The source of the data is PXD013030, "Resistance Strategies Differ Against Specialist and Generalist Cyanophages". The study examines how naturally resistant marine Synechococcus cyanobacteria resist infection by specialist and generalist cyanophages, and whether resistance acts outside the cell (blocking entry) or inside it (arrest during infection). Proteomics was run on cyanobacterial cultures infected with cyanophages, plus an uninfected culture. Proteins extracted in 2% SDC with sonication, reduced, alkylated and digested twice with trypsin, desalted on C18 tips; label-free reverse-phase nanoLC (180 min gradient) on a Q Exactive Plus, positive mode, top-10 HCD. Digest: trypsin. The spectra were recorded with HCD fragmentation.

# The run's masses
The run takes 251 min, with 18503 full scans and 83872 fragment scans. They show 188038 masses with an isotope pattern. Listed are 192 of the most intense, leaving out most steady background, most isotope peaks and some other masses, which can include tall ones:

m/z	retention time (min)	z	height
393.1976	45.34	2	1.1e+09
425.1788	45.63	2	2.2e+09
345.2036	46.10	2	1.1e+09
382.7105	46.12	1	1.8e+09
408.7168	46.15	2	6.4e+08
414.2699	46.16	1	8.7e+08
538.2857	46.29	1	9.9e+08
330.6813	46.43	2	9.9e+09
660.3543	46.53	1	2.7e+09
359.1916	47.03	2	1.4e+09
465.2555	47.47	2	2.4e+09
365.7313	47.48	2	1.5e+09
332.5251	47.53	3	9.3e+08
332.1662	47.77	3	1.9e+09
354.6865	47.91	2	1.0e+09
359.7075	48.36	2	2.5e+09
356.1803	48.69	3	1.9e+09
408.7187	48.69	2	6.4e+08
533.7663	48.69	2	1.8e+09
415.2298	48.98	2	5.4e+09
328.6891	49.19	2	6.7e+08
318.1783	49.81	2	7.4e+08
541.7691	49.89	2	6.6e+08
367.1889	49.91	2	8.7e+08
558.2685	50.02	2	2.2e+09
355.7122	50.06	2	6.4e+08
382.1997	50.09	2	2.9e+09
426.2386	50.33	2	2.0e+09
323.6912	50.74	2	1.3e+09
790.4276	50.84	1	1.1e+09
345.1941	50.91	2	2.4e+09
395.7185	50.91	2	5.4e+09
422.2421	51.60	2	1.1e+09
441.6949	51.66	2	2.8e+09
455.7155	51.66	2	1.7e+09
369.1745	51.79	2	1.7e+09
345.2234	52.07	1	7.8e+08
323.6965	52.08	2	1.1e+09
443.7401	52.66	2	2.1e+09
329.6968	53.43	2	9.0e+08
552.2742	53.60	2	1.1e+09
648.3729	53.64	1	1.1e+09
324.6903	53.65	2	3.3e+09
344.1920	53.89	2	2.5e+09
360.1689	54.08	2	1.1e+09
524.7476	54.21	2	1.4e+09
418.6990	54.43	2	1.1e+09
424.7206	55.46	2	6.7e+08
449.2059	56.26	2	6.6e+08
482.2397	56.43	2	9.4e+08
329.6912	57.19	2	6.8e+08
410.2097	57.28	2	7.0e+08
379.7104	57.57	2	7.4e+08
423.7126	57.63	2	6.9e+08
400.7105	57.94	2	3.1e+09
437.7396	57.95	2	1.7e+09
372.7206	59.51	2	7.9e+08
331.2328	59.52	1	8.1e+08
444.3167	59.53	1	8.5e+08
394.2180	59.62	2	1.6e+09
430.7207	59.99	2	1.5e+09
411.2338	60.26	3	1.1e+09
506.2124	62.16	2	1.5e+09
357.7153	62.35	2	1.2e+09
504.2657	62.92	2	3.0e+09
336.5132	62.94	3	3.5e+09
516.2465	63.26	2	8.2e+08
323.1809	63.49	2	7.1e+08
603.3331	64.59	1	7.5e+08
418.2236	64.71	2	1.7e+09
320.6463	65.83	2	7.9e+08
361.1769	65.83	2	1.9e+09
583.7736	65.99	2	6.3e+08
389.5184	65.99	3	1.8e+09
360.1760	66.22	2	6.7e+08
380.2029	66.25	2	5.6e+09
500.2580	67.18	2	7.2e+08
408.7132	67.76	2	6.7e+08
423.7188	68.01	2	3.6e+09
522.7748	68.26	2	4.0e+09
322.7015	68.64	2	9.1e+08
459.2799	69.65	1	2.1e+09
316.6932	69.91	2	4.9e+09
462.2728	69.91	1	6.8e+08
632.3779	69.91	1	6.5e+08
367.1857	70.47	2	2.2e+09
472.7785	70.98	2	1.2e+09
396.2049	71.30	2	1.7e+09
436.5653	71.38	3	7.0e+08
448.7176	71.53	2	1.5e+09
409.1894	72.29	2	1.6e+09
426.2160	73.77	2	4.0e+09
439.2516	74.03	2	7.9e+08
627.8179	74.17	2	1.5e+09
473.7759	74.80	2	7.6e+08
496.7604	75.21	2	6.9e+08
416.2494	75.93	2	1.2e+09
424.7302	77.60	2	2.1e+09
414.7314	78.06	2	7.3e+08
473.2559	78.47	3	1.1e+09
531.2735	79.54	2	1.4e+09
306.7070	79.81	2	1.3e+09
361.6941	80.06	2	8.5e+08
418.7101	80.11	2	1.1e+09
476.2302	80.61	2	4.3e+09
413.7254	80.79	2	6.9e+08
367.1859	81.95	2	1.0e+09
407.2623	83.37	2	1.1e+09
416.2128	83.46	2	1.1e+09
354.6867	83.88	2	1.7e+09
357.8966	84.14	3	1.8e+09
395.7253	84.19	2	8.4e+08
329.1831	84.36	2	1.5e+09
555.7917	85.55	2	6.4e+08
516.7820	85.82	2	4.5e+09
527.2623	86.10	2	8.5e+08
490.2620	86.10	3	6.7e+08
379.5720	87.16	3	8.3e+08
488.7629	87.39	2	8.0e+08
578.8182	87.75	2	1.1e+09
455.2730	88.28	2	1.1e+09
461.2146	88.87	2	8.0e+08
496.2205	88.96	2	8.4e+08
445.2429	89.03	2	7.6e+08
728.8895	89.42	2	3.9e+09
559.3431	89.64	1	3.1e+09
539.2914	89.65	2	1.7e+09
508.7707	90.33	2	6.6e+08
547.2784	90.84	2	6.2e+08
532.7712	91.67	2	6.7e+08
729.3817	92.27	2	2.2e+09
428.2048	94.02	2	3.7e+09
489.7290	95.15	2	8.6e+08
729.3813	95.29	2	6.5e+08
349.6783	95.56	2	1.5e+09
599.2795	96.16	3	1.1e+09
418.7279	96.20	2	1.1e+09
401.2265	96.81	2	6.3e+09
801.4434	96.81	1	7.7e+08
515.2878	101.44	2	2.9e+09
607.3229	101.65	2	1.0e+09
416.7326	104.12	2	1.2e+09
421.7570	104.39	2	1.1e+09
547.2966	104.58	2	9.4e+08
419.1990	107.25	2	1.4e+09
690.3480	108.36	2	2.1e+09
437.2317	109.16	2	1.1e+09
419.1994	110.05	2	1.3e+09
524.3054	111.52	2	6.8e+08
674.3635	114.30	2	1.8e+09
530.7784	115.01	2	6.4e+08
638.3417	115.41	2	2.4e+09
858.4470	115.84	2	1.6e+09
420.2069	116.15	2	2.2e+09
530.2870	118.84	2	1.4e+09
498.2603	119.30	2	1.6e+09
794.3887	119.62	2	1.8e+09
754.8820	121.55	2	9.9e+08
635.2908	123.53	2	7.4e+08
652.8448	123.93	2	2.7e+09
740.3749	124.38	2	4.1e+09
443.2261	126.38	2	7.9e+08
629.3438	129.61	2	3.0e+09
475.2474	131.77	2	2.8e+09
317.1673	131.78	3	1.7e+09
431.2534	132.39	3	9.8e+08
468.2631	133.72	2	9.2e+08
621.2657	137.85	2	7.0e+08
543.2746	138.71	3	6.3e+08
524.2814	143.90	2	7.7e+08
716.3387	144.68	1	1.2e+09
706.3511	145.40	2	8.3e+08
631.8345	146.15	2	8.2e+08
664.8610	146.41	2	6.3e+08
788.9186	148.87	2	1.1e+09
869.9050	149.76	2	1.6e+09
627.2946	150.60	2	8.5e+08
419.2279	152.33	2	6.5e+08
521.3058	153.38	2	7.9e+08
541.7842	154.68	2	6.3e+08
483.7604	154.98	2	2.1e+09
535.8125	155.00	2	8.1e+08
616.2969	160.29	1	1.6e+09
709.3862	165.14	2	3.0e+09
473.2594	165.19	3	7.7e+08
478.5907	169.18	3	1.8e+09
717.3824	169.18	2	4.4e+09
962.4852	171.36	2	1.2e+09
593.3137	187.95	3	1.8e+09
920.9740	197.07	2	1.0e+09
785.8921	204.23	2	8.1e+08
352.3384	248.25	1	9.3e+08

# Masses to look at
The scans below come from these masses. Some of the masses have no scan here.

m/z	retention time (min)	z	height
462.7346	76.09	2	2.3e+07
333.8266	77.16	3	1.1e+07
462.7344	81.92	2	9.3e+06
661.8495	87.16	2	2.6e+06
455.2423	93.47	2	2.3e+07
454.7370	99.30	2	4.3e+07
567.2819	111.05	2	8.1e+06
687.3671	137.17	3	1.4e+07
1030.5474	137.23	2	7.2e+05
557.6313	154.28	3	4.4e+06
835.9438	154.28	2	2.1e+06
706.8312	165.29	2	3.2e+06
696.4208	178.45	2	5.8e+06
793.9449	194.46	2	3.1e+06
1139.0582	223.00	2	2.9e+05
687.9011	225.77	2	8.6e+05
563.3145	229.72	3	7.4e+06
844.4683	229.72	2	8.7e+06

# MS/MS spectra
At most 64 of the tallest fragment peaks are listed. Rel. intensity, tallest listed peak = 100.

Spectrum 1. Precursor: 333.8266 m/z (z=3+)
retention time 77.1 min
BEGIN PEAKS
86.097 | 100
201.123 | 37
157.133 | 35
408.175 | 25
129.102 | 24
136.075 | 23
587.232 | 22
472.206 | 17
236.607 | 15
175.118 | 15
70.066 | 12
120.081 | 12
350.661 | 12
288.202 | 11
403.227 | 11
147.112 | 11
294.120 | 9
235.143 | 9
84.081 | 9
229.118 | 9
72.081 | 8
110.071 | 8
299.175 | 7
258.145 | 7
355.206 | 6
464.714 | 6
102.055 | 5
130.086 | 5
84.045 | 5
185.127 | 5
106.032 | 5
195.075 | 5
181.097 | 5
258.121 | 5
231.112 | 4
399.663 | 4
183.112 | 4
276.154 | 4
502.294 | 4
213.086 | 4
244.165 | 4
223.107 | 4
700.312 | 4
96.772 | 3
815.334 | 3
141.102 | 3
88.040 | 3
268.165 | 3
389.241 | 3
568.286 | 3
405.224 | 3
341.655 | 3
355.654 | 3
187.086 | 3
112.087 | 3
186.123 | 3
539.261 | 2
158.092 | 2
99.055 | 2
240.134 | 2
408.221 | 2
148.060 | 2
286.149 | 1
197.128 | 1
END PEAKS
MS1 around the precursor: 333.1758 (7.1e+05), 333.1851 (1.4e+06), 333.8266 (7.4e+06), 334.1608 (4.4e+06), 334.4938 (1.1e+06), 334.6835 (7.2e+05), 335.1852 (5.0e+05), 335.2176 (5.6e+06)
First choice: ALDLDHC(cam)R
Chance of being right: 0.99
Matched peaks:
y1	175.118
y3	472.206
y3(2+)	236.607
y4	587.232
y4(2+)	294.120
y5	700.312
y5(2+)	350.661
y6(2+)	408.175
y7(2+)	464.714
b2	185.127
y1-NH3	158.092
y5-H2O(2+)	341.655
y6-NH3(2+)	399.663
a2	157.133
internal LD-CO	201.123
internal LD	229.118
immonium L/I	86.097
immonium D	88.040
immonium H	110.071
immonium R-NH3	112.087

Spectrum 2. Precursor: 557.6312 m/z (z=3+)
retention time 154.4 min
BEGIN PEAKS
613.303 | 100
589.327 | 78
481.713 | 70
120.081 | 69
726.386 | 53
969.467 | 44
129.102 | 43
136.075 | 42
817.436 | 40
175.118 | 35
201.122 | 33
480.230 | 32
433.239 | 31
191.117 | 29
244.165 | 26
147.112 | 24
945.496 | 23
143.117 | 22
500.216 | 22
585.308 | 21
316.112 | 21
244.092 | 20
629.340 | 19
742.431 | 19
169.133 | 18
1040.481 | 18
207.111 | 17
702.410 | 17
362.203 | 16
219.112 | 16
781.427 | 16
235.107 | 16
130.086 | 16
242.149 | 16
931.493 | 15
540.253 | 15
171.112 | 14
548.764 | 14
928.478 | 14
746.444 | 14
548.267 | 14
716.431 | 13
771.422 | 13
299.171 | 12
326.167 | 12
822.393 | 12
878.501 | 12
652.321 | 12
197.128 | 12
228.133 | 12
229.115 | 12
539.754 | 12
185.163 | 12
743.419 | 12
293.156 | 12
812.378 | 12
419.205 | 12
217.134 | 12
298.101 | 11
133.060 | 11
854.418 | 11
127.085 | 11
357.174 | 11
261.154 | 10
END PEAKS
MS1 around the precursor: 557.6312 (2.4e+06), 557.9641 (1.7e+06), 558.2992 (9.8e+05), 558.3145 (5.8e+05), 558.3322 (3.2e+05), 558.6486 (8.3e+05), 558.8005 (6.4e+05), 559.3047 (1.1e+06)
First choice: NRDNLLQDIGVASQK
Chance of being right: 0.99
Matched peaks:
y1	147.112
y3	362.203
y4	433.239
y6	589.327
y7	702.410
y8	817.436
y9	945.496
b4	500.216
b5	613.303
b6	726.386
b8	969.467
y1-H2O	129.102
y1-NH3	130.086
a5	585.308
internal GVA	228.133
internal LQD	357.174

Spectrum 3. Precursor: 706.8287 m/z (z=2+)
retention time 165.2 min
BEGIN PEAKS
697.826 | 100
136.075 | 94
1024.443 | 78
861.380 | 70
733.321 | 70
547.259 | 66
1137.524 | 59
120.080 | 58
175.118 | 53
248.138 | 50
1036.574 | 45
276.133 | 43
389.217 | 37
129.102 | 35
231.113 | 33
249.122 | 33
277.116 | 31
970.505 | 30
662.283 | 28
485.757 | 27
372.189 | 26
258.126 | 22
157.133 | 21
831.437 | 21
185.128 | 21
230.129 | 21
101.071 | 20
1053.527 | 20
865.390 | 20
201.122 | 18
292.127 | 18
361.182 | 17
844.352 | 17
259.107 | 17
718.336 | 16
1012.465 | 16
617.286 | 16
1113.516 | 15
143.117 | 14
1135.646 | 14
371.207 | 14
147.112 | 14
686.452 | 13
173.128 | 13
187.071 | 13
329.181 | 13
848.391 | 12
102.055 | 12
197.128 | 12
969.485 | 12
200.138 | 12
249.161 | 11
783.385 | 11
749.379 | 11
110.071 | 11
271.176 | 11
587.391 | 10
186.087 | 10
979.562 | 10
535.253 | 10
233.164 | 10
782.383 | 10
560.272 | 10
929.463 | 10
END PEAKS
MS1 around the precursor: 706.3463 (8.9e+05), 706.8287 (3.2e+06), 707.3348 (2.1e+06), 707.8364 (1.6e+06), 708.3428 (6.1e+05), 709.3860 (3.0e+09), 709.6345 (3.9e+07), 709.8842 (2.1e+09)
First choice: QFLYQADWGER
Chance of being right: 0.99
Matched peaks:
y1	175.118
y3	361.182
y4	547.259
y5	662.283
y6	733.321
y7	861.380
y8	1024.443
y9	1137.524
b2	276.133
b3	389.217
y7-NH3	844.352
b2-H2O	258.126
b2-NH3	259.107
b3-H2O	371.207
b3-NH3	372.189
b4-NH3	535.253
b7-H2O	848.391
a1	101.071
a2	248.138
p-H2O(2+)	697.826
internal AD	187.071
internal YQ	292.127
immonium E	102.055
immonium F	120.080
immonium Y	136.075

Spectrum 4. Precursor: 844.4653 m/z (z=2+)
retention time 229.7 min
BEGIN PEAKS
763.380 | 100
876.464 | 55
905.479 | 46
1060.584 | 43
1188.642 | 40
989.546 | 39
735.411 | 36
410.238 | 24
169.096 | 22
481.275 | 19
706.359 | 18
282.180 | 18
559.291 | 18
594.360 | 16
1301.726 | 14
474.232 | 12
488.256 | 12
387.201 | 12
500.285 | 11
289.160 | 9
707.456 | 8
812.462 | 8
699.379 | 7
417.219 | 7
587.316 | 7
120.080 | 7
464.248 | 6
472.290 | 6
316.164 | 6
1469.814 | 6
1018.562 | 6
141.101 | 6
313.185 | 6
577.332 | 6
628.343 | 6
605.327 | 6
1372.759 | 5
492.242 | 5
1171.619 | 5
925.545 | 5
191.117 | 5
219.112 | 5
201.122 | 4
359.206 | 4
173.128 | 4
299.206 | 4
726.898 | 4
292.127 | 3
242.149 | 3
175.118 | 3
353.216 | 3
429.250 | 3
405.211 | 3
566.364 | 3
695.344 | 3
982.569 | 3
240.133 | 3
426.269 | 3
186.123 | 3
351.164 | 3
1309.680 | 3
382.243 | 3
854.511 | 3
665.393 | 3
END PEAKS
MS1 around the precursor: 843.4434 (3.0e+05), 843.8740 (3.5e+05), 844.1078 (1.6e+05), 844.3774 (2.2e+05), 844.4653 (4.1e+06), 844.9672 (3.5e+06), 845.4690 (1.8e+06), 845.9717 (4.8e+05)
First choice: FAPALQALLGFAAQGGR
Chance of being right: 0.99
Matched peaks:
y1	175.118
y3	289.160
y4	417.219
y5	488.256
y6	559.291
y7	706.359
y8	763.380
y9	876.464
y10	989.546
y11	1060.584
y12	1188.642
y13	1301.726
y14	1372.759
y15	1469.814
y15(2+)	735.411
b2	219.112
b3	316.164
b4	387.201
b5	500.285
b6	628.343
b7	699.379
b8	812.462
b9	925.545
b10	982.569
y12-NH3	1171.619
y15-NH3(2+)	726.898
a2	191.117
a4	359.206
a5	472.290
internal AP-CO	141.101
internal AP	169.096
internal APA	240.133
internal LQ	242.149
internal PAL	282.180
internal ALQ	313.185
internal APAL	353.216
internal PALQ	410.238
internal LQAL	426.269
internal PALQA	481.275
internal PALQAL	594.360
immonium F	120.080

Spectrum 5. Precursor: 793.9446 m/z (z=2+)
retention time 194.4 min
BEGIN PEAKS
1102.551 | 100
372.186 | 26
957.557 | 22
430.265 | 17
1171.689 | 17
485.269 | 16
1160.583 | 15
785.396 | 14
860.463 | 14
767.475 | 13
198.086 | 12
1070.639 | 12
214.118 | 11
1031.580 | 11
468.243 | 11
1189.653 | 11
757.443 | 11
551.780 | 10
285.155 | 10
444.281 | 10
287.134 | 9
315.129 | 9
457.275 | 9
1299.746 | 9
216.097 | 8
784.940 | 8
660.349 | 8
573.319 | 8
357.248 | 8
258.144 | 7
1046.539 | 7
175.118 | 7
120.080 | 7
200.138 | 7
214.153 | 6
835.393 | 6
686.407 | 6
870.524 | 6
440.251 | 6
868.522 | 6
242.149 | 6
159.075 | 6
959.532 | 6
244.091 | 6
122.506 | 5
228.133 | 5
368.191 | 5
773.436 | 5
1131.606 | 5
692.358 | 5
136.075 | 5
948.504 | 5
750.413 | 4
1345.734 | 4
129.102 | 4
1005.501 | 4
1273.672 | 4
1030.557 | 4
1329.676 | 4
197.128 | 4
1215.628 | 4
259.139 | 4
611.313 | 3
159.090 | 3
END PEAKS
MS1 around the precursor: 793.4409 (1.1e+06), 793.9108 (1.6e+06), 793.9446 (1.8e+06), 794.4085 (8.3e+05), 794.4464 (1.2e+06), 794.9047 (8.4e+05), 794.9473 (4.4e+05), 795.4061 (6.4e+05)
First choice: GSAAQTLSLALESPLK picked at isotope +1
Chance of being right: 0.90
Matched peaks:
y3	357.248
y4	444.281
y5	573.319
y6	686.407
y7	757.443
y8	870.524
y9	957.557
y10	1070.639
y11	1171.689
y12	1299.746
b3	216.097
b4	287.134
y1-H2O	129.102
b3-H2O	198.086
b7-H2O	611.313
a4	259.139
Looks chimeric with: SAVNIPGLSAEIMER (2+), giving b2 159.075, y1 175.118, b3 258.144, b4 372.186, b5 485.269, y7 835.393, y9 1005.501, y10 1102.551, y11 1215.628, y12 1329.676

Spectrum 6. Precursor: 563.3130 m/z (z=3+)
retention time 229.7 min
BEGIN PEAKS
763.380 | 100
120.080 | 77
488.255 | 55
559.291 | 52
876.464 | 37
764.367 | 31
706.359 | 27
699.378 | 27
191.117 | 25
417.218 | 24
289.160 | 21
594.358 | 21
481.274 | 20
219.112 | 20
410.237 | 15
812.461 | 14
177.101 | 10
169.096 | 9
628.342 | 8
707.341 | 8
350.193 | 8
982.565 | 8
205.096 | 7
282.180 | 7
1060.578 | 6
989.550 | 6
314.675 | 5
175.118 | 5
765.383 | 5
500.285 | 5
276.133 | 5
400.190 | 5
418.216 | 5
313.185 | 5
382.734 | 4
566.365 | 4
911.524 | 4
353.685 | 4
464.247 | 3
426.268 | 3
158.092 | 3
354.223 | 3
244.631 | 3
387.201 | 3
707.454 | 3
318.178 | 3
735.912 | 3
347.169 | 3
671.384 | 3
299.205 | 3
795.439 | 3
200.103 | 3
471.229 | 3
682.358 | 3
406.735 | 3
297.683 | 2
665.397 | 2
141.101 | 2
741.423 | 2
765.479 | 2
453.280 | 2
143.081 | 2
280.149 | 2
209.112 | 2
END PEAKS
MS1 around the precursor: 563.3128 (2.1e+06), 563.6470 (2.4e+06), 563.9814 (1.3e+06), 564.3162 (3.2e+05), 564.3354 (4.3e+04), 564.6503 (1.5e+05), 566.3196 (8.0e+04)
Same neutral mass as scan 4, in a different charge state and at about the same time. The peaks in common include that scan's y4, y5, y6, y7, y8, y9, y10 and y11.
First choice: FAPALQALLGFAAQGGR
Chance of being right: 0.99
Matched peaks:
y1	175.118
y3	289.160
y4	417.218
y4(2+)	209.112
y5	488.255
y5(2+)	244.631
y6	559.291
y6(2+)	280.149
y7	706.359
y7(2+)	353.685
y8	763.380
y9	876.464
y10	989.550
y11	1060.578
b2	219.112
b4	387.201
b5	500.285
b6	628.342
b7	699.378
b8	812.461
b10	982.565
y1-NH3	158.092
y4-NH3	400.190
y5-NH3	471.229
b7-NH3	682.358
b8-NH3	795.439
a2	191.117
a7	671.384
internal AP-CO	141.101
internal AA	143.081
internal AP	169.096
internal GF-CO	177.101
internal QA	200.103
internal GF	205.096
internal GFA	276.133
internal PAL	282.180
internal ALQ	313.185
internal LGF	318.178
internal GFAA	347.169
internal PALQ	410.237
internal LQAL	426.268
internal PALQA	481.274
internal PALQAL	594.358
immonium F	120.080

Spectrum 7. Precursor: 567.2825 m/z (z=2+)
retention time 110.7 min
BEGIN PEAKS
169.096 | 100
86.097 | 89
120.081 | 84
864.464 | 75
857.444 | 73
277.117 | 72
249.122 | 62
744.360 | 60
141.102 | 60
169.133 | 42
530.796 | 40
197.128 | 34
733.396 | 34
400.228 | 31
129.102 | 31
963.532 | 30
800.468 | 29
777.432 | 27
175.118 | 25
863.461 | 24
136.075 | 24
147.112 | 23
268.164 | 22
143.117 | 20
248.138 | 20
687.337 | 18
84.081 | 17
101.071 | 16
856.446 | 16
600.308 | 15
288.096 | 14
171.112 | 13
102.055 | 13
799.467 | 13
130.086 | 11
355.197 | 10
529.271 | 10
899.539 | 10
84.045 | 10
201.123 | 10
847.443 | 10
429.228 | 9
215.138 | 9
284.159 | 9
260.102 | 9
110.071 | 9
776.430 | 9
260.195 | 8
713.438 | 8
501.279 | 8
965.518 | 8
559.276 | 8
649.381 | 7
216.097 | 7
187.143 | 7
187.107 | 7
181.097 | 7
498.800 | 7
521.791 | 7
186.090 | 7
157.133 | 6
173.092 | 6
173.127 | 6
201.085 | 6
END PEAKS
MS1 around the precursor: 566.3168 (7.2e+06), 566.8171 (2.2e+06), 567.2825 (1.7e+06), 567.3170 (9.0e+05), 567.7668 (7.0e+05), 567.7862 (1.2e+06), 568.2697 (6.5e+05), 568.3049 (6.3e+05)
First choice: FELGSAEPQR
Chance of being right: 0.99
Matched peaks:
y1	175.118
y3	400.228
y4	529.271
y5	600.308
y6	687.337
y7	744.360
y8	857.444
y8(2+)	429.228
b2	277.117
a2	249.122
internal GSA	216.097
immonium E-H2O	84.045
immonium L/I	86.097
immonium Q	101.071
immonium E	102.055
immonium F	120.081

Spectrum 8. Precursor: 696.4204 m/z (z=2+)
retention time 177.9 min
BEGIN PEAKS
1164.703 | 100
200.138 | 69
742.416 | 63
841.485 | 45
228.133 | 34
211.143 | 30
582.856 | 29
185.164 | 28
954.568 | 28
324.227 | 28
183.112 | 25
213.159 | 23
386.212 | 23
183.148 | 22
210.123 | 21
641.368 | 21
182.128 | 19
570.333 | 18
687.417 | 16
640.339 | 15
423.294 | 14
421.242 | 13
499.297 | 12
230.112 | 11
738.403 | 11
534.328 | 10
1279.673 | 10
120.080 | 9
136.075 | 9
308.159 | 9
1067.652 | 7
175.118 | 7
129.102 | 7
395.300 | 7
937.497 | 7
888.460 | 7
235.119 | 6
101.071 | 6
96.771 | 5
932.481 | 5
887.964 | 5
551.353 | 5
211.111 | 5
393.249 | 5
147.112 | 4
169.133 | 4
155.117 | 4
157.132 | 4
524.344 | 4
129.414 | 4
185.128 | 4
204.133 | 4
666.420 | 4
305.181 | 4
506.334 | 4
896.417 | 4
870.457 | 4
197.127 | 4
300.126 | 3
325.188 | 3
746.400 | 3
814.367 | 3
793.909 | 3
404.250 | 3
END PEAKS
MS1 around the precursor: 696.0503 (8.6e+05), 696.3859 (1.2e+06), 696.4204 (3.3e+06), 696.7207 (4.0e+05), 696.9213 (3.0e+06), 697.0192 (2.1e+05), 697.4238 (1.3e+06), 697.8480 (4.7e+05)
First choice: QVPLLVTAALPNR
Chance of being right: 0.99
Matched peaks:
y1	175.118
y3	386.212
y4	499.297
y5	570.333
y6	641.368
y7	742.416
y8	841.485
y8(2+)	421.242
y9	954.568
y10	1067.652
y10(2+)	534.328
y11	1164.703
y11(2+)	582.856
b2	228.133
b3	325.188
b5	551.353
b2-H2O	210.123
b3-NH3	308.159
a1	101.071
a2	200.138
p-H2O(2+)	687.417
internal AL-CO	157.132
internal VP-CO	169.133
internal PL-CO	183.148
internal AL	185.128
internal VP	197.127
internal PL	211.143
internal PLL	324.227
internal VPLL	423.294
internal PLLVT	524.344
Looks chimeric with: VLVNGQPVPHLWAVGDVTGK (3+), giving y1 147.112, y2 204.133, b2 213.159, y3 305.181, y4 404.250, y8 746.400, y9 932.481, y12 1279.673

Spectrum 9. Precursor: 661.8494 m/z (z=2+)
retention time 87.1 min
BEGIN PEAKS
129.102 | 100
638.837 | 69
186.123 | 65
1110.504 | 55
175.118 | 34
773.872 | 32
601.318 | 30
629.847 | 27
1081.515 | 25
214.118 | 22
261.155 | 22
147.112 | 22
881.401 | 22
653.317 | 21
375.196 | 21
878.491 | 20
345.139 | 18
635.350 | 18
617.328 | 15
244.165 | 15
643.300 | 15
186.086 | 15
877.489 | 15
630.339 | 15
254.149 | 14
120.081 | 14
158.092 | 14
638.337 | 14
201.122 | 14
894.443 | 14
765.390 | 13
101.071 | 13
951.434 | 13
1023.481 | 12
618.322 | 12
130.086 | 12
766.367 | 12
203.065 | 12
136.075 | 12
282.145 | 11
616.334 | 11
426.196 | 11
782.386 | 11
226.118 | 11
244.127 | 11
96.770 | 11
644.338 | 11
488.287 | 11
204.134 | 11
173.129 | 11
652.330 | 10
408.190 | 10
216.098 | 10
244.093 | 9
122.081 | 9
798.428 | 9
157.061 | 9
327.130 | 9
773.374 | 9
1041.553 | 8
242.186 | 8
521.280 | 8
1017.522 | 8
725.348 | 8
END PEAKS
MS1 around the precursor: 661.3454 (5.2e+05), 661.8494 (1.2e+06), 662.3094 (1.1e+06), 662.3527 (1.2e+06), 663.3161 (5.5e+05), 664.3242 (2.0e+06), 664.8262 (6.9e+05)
First choice: KITVDSASLM(ox)NK
Chance of being right: 0.90
Matched peaks:
y1	147.112
y2	261.155
y3	408.190
y7	766.367
y8	881.401
y10	1081.515
b2	242.186
y1-H2O	129.102
y1-NH3	130.086
y2-NH3	244.127
y10-CH4SO	1017.522

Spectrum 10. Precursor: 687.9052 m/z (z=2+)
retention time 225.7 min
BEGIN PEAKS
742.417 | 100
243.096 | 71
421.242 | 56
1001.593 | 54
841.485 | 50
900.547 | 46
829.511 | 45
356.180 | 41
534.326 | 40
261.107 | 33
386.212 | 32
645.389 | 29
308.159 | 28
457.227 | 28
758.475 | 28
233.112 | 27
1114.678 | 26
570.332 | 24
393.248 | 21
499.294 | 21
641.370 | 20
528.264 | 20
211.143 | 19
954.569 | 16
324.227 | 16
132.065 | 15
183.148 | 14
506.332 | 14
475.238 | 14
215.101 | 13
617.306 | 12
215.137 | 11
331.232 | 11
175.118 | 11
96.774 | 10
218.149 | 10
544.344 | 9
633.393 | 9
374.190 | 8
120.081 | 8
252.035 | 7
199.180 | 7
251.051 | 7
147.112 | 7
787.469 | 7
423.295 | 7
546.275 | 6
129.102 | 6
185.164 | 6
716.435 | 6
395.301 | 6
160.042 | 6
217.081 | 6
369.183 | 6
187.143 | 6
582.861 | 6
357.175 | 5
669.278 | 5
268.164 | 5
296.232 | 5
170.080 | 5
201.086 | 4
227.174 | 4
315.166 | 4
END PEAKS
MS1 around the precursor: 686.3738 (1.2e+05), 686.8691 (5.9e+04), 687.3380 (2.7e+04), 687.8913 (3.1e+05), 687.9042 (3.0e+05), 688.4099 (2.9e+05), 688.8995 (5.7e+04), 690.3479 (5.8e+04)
Against scan 8, the neutral mass is about 17.03 Da lighter. Shared peaks include scan 8's y3, y4, y5, y6, y7, y8, y9 and y11(2+). Moved by the same mass: scan 8's b3 to 308.159, b5 to 534.326.
First choice: (pyro)-QVPLLVTAALPNR
Chance of being right: 0.99
Matched peaks:
y1	175.118
y3	386.212
y4	499.294
y5	570.332
y6	641.370
y7	742.417
y8	841.485
y9	954.569
y11(2+)	582.861
b3	308.159
b4	421.242
b5	534.326
b6	633.393
y3-NH3	369.183
b7-H2O	716.435
b8-H2O	787.469
a4	393.248
a5	506.332
internal PLL	324.227
internal VPLL	423.295

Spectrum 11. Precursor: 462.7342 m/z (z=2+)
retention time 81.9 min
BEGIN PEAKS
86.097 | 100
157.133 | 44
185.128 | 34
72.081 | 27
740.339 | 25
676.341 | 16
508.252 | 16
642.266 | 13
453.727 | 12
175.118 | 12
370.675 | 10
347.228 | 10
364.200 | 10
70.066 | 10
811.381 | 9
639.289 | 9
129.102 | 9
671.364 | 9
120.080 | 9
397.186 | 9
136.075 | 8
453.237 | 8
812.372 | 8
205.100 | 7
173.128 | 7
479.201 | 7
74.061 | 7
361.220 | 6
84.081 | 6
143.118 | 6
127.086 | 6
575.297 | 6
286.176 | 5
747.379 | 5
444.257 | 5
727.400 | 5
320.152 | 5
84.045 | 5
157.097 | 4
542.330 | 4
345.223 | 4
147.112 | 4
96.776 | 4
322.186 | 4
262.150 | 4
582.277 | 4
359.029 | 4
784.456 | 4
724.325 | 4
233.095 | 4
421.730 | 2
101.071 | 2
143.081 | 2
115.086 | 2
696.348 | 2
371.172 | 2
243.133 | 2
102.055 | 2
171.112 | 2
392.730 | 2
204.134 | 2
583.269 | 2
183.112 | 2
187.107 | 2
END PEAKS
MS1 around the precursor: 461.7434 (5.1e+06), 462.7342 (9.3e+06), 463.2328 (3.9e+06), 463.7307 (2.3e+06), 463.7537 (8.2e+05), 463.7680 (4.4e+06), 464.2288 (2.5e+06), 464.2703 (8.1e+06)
First choice: LATMM(ox)VSR
Chance of being right: 0.98
Matched peaks:
y1	175.118
y2	262.150
y3	361.220
y4	508.252
y5	639.289
y5(2+)	320.152
y6	740.339
y6(2+)	370.675
y7	811.381
b2	185.128
b3	286.176
y4-CH4SO	444.257
y5-CH4SO	575.297
y6-CH4SO	676.341
y7-CH4SO	747.379
y7-H2O(2+)	397.186
a2	157.133
p-H2O(2+)	453.727
internal VS	187.107
internal TM-CO	205.100
internal TM	233.095
internal TMM(ox)V	479.201
immonium V	72.081
immonium T	74.061
immonium L/I	86.097

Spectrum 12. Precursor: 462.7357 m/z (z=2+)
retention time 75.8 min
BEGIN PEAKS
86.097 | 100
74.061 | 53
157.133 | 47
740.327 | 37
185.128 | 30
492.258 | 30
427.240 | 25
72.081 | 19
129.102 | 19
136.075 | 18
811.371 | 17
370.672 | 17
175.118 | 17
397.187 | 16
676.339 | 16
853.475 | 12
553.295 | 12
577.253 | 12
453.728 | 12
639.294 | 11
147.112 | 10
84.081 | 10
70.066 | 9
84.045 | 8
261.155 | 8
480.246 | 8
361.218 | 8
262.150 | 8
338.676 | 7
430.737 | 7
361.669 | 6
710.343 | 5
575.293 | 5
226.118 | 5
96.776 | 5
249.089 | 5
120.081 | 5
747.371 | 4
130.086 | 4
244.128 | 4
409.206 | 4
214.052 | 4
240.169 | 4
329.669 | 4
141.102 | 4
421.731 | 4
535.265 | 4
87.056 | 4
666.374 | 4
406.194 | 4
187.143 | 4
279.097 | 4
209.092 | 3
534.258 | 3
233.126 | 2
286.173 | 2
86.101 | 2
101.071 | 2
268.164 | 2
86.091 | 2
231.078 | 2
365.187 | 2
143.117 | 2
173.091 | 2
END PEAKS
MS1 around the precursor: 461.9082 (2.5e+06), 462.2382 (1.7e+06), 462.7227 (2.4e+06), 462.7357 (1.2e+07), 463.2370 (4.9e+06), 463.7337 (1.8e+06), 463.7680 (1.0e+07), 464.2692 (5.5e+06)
The same precursor as scan 11, but 6 min earlier. A modification may sit on another residue here, which would move the fragments between the two sites. Shared peaks include scan 11's b2, b3, y1, y2, y3, y5, y6(2+) and y7.
First choice: LATM(ox)MVSR
Chance of being right: 0.99
Matched peaks:
y1	175.118
y2	262.150
y3	361.218
y4	492.258
y5	639.294
y6(2+)	370.672
y7	811.371
y7(2+)	406.194
b2	185.128
b3	286.173
y5-CH4SO	575.293
y6-CH4SO	676.339
y6-CH4SO(2+)	338.676
y6-H2O(2+)	361.669
y7-H2O(2+)	397.187
b3-H2O	268.164
a2	157.133
p-CH4SO(2+)	430.737
p-H2O(2+)	453.728
internal AT	173.091
internal TM(ox)-H2O	231.078
internal TM(ox)	249.089
immonium V	72.081
immonium T	74.061
immonium L/I	86.097

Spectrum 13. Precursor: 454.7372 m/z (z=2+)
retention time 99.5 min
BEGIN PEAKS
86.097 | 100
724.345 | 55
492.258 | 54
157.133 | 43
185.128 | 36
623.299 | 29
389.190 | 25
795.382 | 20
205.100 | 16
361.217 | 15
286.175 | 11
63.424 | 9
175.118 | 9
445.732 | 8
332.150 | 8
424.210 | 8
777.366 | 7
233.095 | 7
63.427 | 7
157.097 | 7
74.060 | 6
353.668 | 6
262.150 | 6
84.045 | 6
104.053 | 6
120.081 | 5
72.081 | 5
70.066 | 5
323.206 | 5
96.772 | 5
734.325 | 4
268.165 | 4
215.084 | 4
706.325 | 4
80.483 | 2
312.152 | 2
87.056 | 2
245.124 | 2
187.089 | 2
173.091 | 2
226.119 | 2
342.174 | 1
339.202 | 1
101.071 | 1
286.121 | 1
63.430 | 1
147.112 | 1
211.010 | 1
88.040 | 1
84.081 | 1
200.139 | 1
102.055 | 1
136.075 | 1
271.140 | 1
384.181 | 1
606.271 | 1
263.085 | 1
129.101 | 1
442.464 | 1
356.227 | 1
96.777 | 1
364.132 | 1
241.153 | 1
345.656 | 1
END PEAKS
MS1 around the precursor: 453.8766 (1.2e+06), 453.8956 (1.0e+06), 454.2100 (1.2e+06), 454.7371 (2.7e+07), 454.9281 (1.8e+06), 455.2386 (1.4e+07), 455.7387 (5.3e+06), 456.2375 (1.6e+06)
Against scan 11, the neutral mass is about 15.99 Da lighter. Shared peaks include scan 11's b2, b3, y1, y2 and y3. Shifted by that mass, divided by the ion's charge: scan 11's y4 to 492.258, y5 to 623.299, y5(2+) to 312.152, y6 to 724.345, y7 to 795.382.
First choice: LATMMVSR
Chance of being right: 0.99
Matched peaks:
y1	175.118
y2	262.150
y3	361.217
y4	492.258
y5	623.299
y5(2+)	312.152
y6	724.345
y7	795.382
b2	185.128
b3	286.175
y2-NH3	245.124
y5-NH3	606.271
y6-H2O(2+)	353.668
y7-H2O	777.366
y7-H2O(2+)	389.190
b3-H2O	268.165
a2	157.133
p-H2O(2+)	445.732
internal AT	173.091
internal TM-CO	205.100
internal TM-H2O	215.084
internal TM	233.095
internal MM	263.085
internal TMM	364.132
immonium V	72.081
immonium T	74.060
immonium L/I	86.097
immonium M	104.053

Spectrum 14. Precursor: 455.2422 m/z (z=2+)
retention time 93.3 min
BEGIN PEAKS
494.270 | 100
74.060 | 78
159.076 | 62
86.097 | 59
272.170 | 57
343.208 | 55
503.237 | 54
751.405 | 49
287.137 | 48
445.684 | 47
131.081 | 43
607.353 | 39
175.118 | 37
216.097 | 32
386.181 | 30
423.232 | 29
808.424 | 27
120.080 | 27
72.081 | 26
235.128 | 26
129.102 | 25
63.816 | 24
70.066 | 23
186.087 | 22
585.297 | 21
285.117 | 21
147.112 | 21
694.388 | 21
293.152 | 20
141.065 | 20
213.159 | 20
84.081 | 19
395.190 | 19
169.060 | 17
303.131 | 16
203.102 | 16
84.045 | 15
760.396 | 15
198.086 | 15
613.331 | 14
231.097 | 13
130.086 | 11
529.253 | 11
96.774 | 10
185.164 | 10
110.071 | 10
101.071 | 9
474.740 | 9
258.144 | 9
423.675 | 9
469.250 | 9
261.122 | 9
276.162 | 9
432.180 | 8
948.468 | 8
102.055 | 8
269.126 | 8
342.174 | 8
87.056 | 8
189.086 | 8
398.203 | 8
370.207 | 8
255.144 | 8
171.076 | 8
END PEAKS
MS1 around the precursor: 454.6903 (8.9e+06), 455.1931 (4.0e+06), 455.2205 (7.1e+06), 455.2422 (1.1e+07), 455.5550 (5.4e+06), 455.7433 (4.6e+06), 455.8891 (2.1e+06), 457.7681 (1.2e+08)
First choice: TGGSIAFTR
Chance of being right: 0.90
Matched peaks:
y1	175.118
y2	276.162
y3	423.232
y4	494.270
y5	607.353
y6	694.388
y7	751.405
y8	808.424
b2	159.076
b3	216.097
b4	303.131
b2-H2O	141.065
b3-H2O	198.086
b4-H2O	285.117
b5-H2O	398.203
a1	74.060
a2	131.081
internal GSI	258.144
immonium L/I	86.097
immonium F	120.080

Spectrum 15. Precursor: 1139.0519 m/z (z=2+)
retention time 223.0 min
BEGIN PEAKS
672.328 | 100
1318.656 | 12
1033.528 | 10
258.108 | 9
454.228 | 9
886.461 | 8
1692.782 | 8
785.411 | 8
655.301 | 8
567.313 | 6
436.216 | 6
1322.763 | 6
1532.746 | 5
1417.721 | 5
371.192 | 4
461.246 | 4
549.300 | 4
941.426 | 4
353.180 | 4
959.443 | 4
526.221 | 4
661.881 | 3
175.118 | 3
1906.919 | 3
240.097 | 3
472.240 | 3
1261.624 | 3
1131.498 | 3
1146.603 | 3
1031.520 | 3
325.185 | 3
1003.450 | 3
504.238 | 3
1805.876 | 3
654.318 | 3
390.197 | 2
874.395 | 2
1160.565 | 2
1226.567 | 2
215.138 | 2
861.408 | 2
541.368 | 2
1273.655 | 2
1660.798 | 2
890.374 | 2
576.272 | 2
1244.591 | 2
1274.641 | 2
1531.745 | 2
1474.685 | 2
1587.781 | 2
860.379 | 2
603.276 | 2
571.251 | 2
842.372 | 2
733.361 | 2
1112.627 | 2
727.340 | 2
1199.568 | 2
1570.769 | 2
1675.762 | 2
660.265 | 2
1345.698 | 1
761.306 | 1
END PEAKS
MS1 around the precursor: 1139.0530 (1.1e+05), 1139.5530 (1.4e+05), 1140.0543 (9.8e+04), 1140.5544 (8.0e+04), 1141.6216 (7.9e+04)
First choice: EQITLC(cam)DVGDIFTIPANNEK
Chance of being right: 0.99
Matched peaks:
y3	390.197
y4	504.238
y6	672.328
y7	785.411
y8	886.461
y9	1033.528
y10	1146.603
y11	1261.624
y12	1318.656
y13	1417.721
y14	1532.746
y15	1692.782
y16	1805.876
y17	1906.919
b2	258.108
b3	371.192
b4	472.240
b7	860.379
b8	959.443
b10	1131.498
b11	1244.591
y6-H2O	654.318
y6-NH3	655.301
y15-NH3	1675.762
b2-H2O	240.097
b3-H2O	353.180
b4-H2O	454.228
b5-H2O	567.313
b6-H2O	727.340
b7-H2O	842.372
b8-H2O	941.426
b11-H2O	1226.567
b13-H2O	1474.685
b14-H2O	1587.781
internal IT	215.138
internal PANNE	526.221

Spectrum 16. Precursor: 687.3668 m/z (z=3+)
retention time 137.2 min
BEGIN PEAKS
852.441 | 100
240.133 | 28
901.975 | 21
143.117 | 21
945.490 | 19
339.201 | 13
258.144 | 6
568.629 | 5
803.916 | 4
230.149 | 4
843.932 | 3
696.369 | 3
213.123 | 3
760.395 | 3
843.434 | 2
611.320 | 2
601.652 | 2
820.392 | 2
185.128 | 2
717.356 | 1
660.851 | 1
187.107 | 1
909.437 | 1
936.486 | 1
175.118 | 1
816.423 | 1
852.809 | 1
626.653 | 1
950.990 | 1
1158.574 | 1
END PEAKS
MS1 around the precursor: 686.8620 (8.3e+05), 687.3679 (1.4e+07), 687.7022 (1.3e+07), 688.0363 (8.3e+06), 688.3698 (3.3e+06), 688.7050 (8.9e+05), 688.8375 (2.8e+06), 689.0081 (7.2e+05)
First choice: (cam)-ISVPSQAVGVRPSASFTSGR
Chance of being right: 0.85
Next best: none of these, probability 0.15
Matched peaks:
y1	175.118
y9	909.437
y12(2+)	611.320
y13(2+)	660.851
y14(2+)	696.369
y15(2+)	760.395
y16(2+)	803.916
y17(2+)	852.441
y17(3+)	568.629
y18(2+)	901.975
y18(3+)	601.652
y19(2+)	945.490
b2	258.144
y17-H2O(2+)	843.434
y17-NH3(2+)	843.932
y19-H2O(2+)	936.486
b2-H2O	240.133
b3-H2O	339.201
a1	143.117
a2	230.149
internal SV	187.107

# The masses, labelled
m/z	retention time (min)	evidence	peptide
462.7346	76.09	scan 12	LATM(ox)MVSR
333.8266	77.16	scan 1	ALDLDHC(cam)R
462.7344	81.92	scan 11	LATMM(ox)VSR
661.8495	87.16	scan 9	KITVDSASLM(ox)NK
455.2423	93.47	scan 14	TGGSIAFTR
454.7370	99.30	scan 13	LATMMVSR
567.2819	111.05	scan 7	FELGSAEPQR
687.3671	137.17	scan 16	(cam)-ISVPSQAVGVRPSASFTSGR
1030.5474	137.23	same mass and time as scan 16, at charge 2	(cam)-ISVPSQAVGVRPSASFTSGR
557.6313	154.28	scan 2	NRDNLLQDIGVASQK
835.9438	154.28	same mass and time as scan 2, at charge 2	NRDNLLQDIGVASQK
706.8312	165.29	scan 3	QFLYQADWGER
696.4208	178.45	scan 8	QVPLLVTAALPNR
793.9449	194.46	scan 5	GSAAQTLSLALESPLK picked at isotope +1
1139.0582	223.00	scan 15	EQITLC(cam)DVGDIFTIPANNEK
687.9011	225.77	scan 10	(pyro)-QVPLLVTAALPNR
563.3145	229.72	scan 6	FAPALQALLGFAAQGGR
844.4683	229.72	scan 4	FAPALQALLGFAAQGGR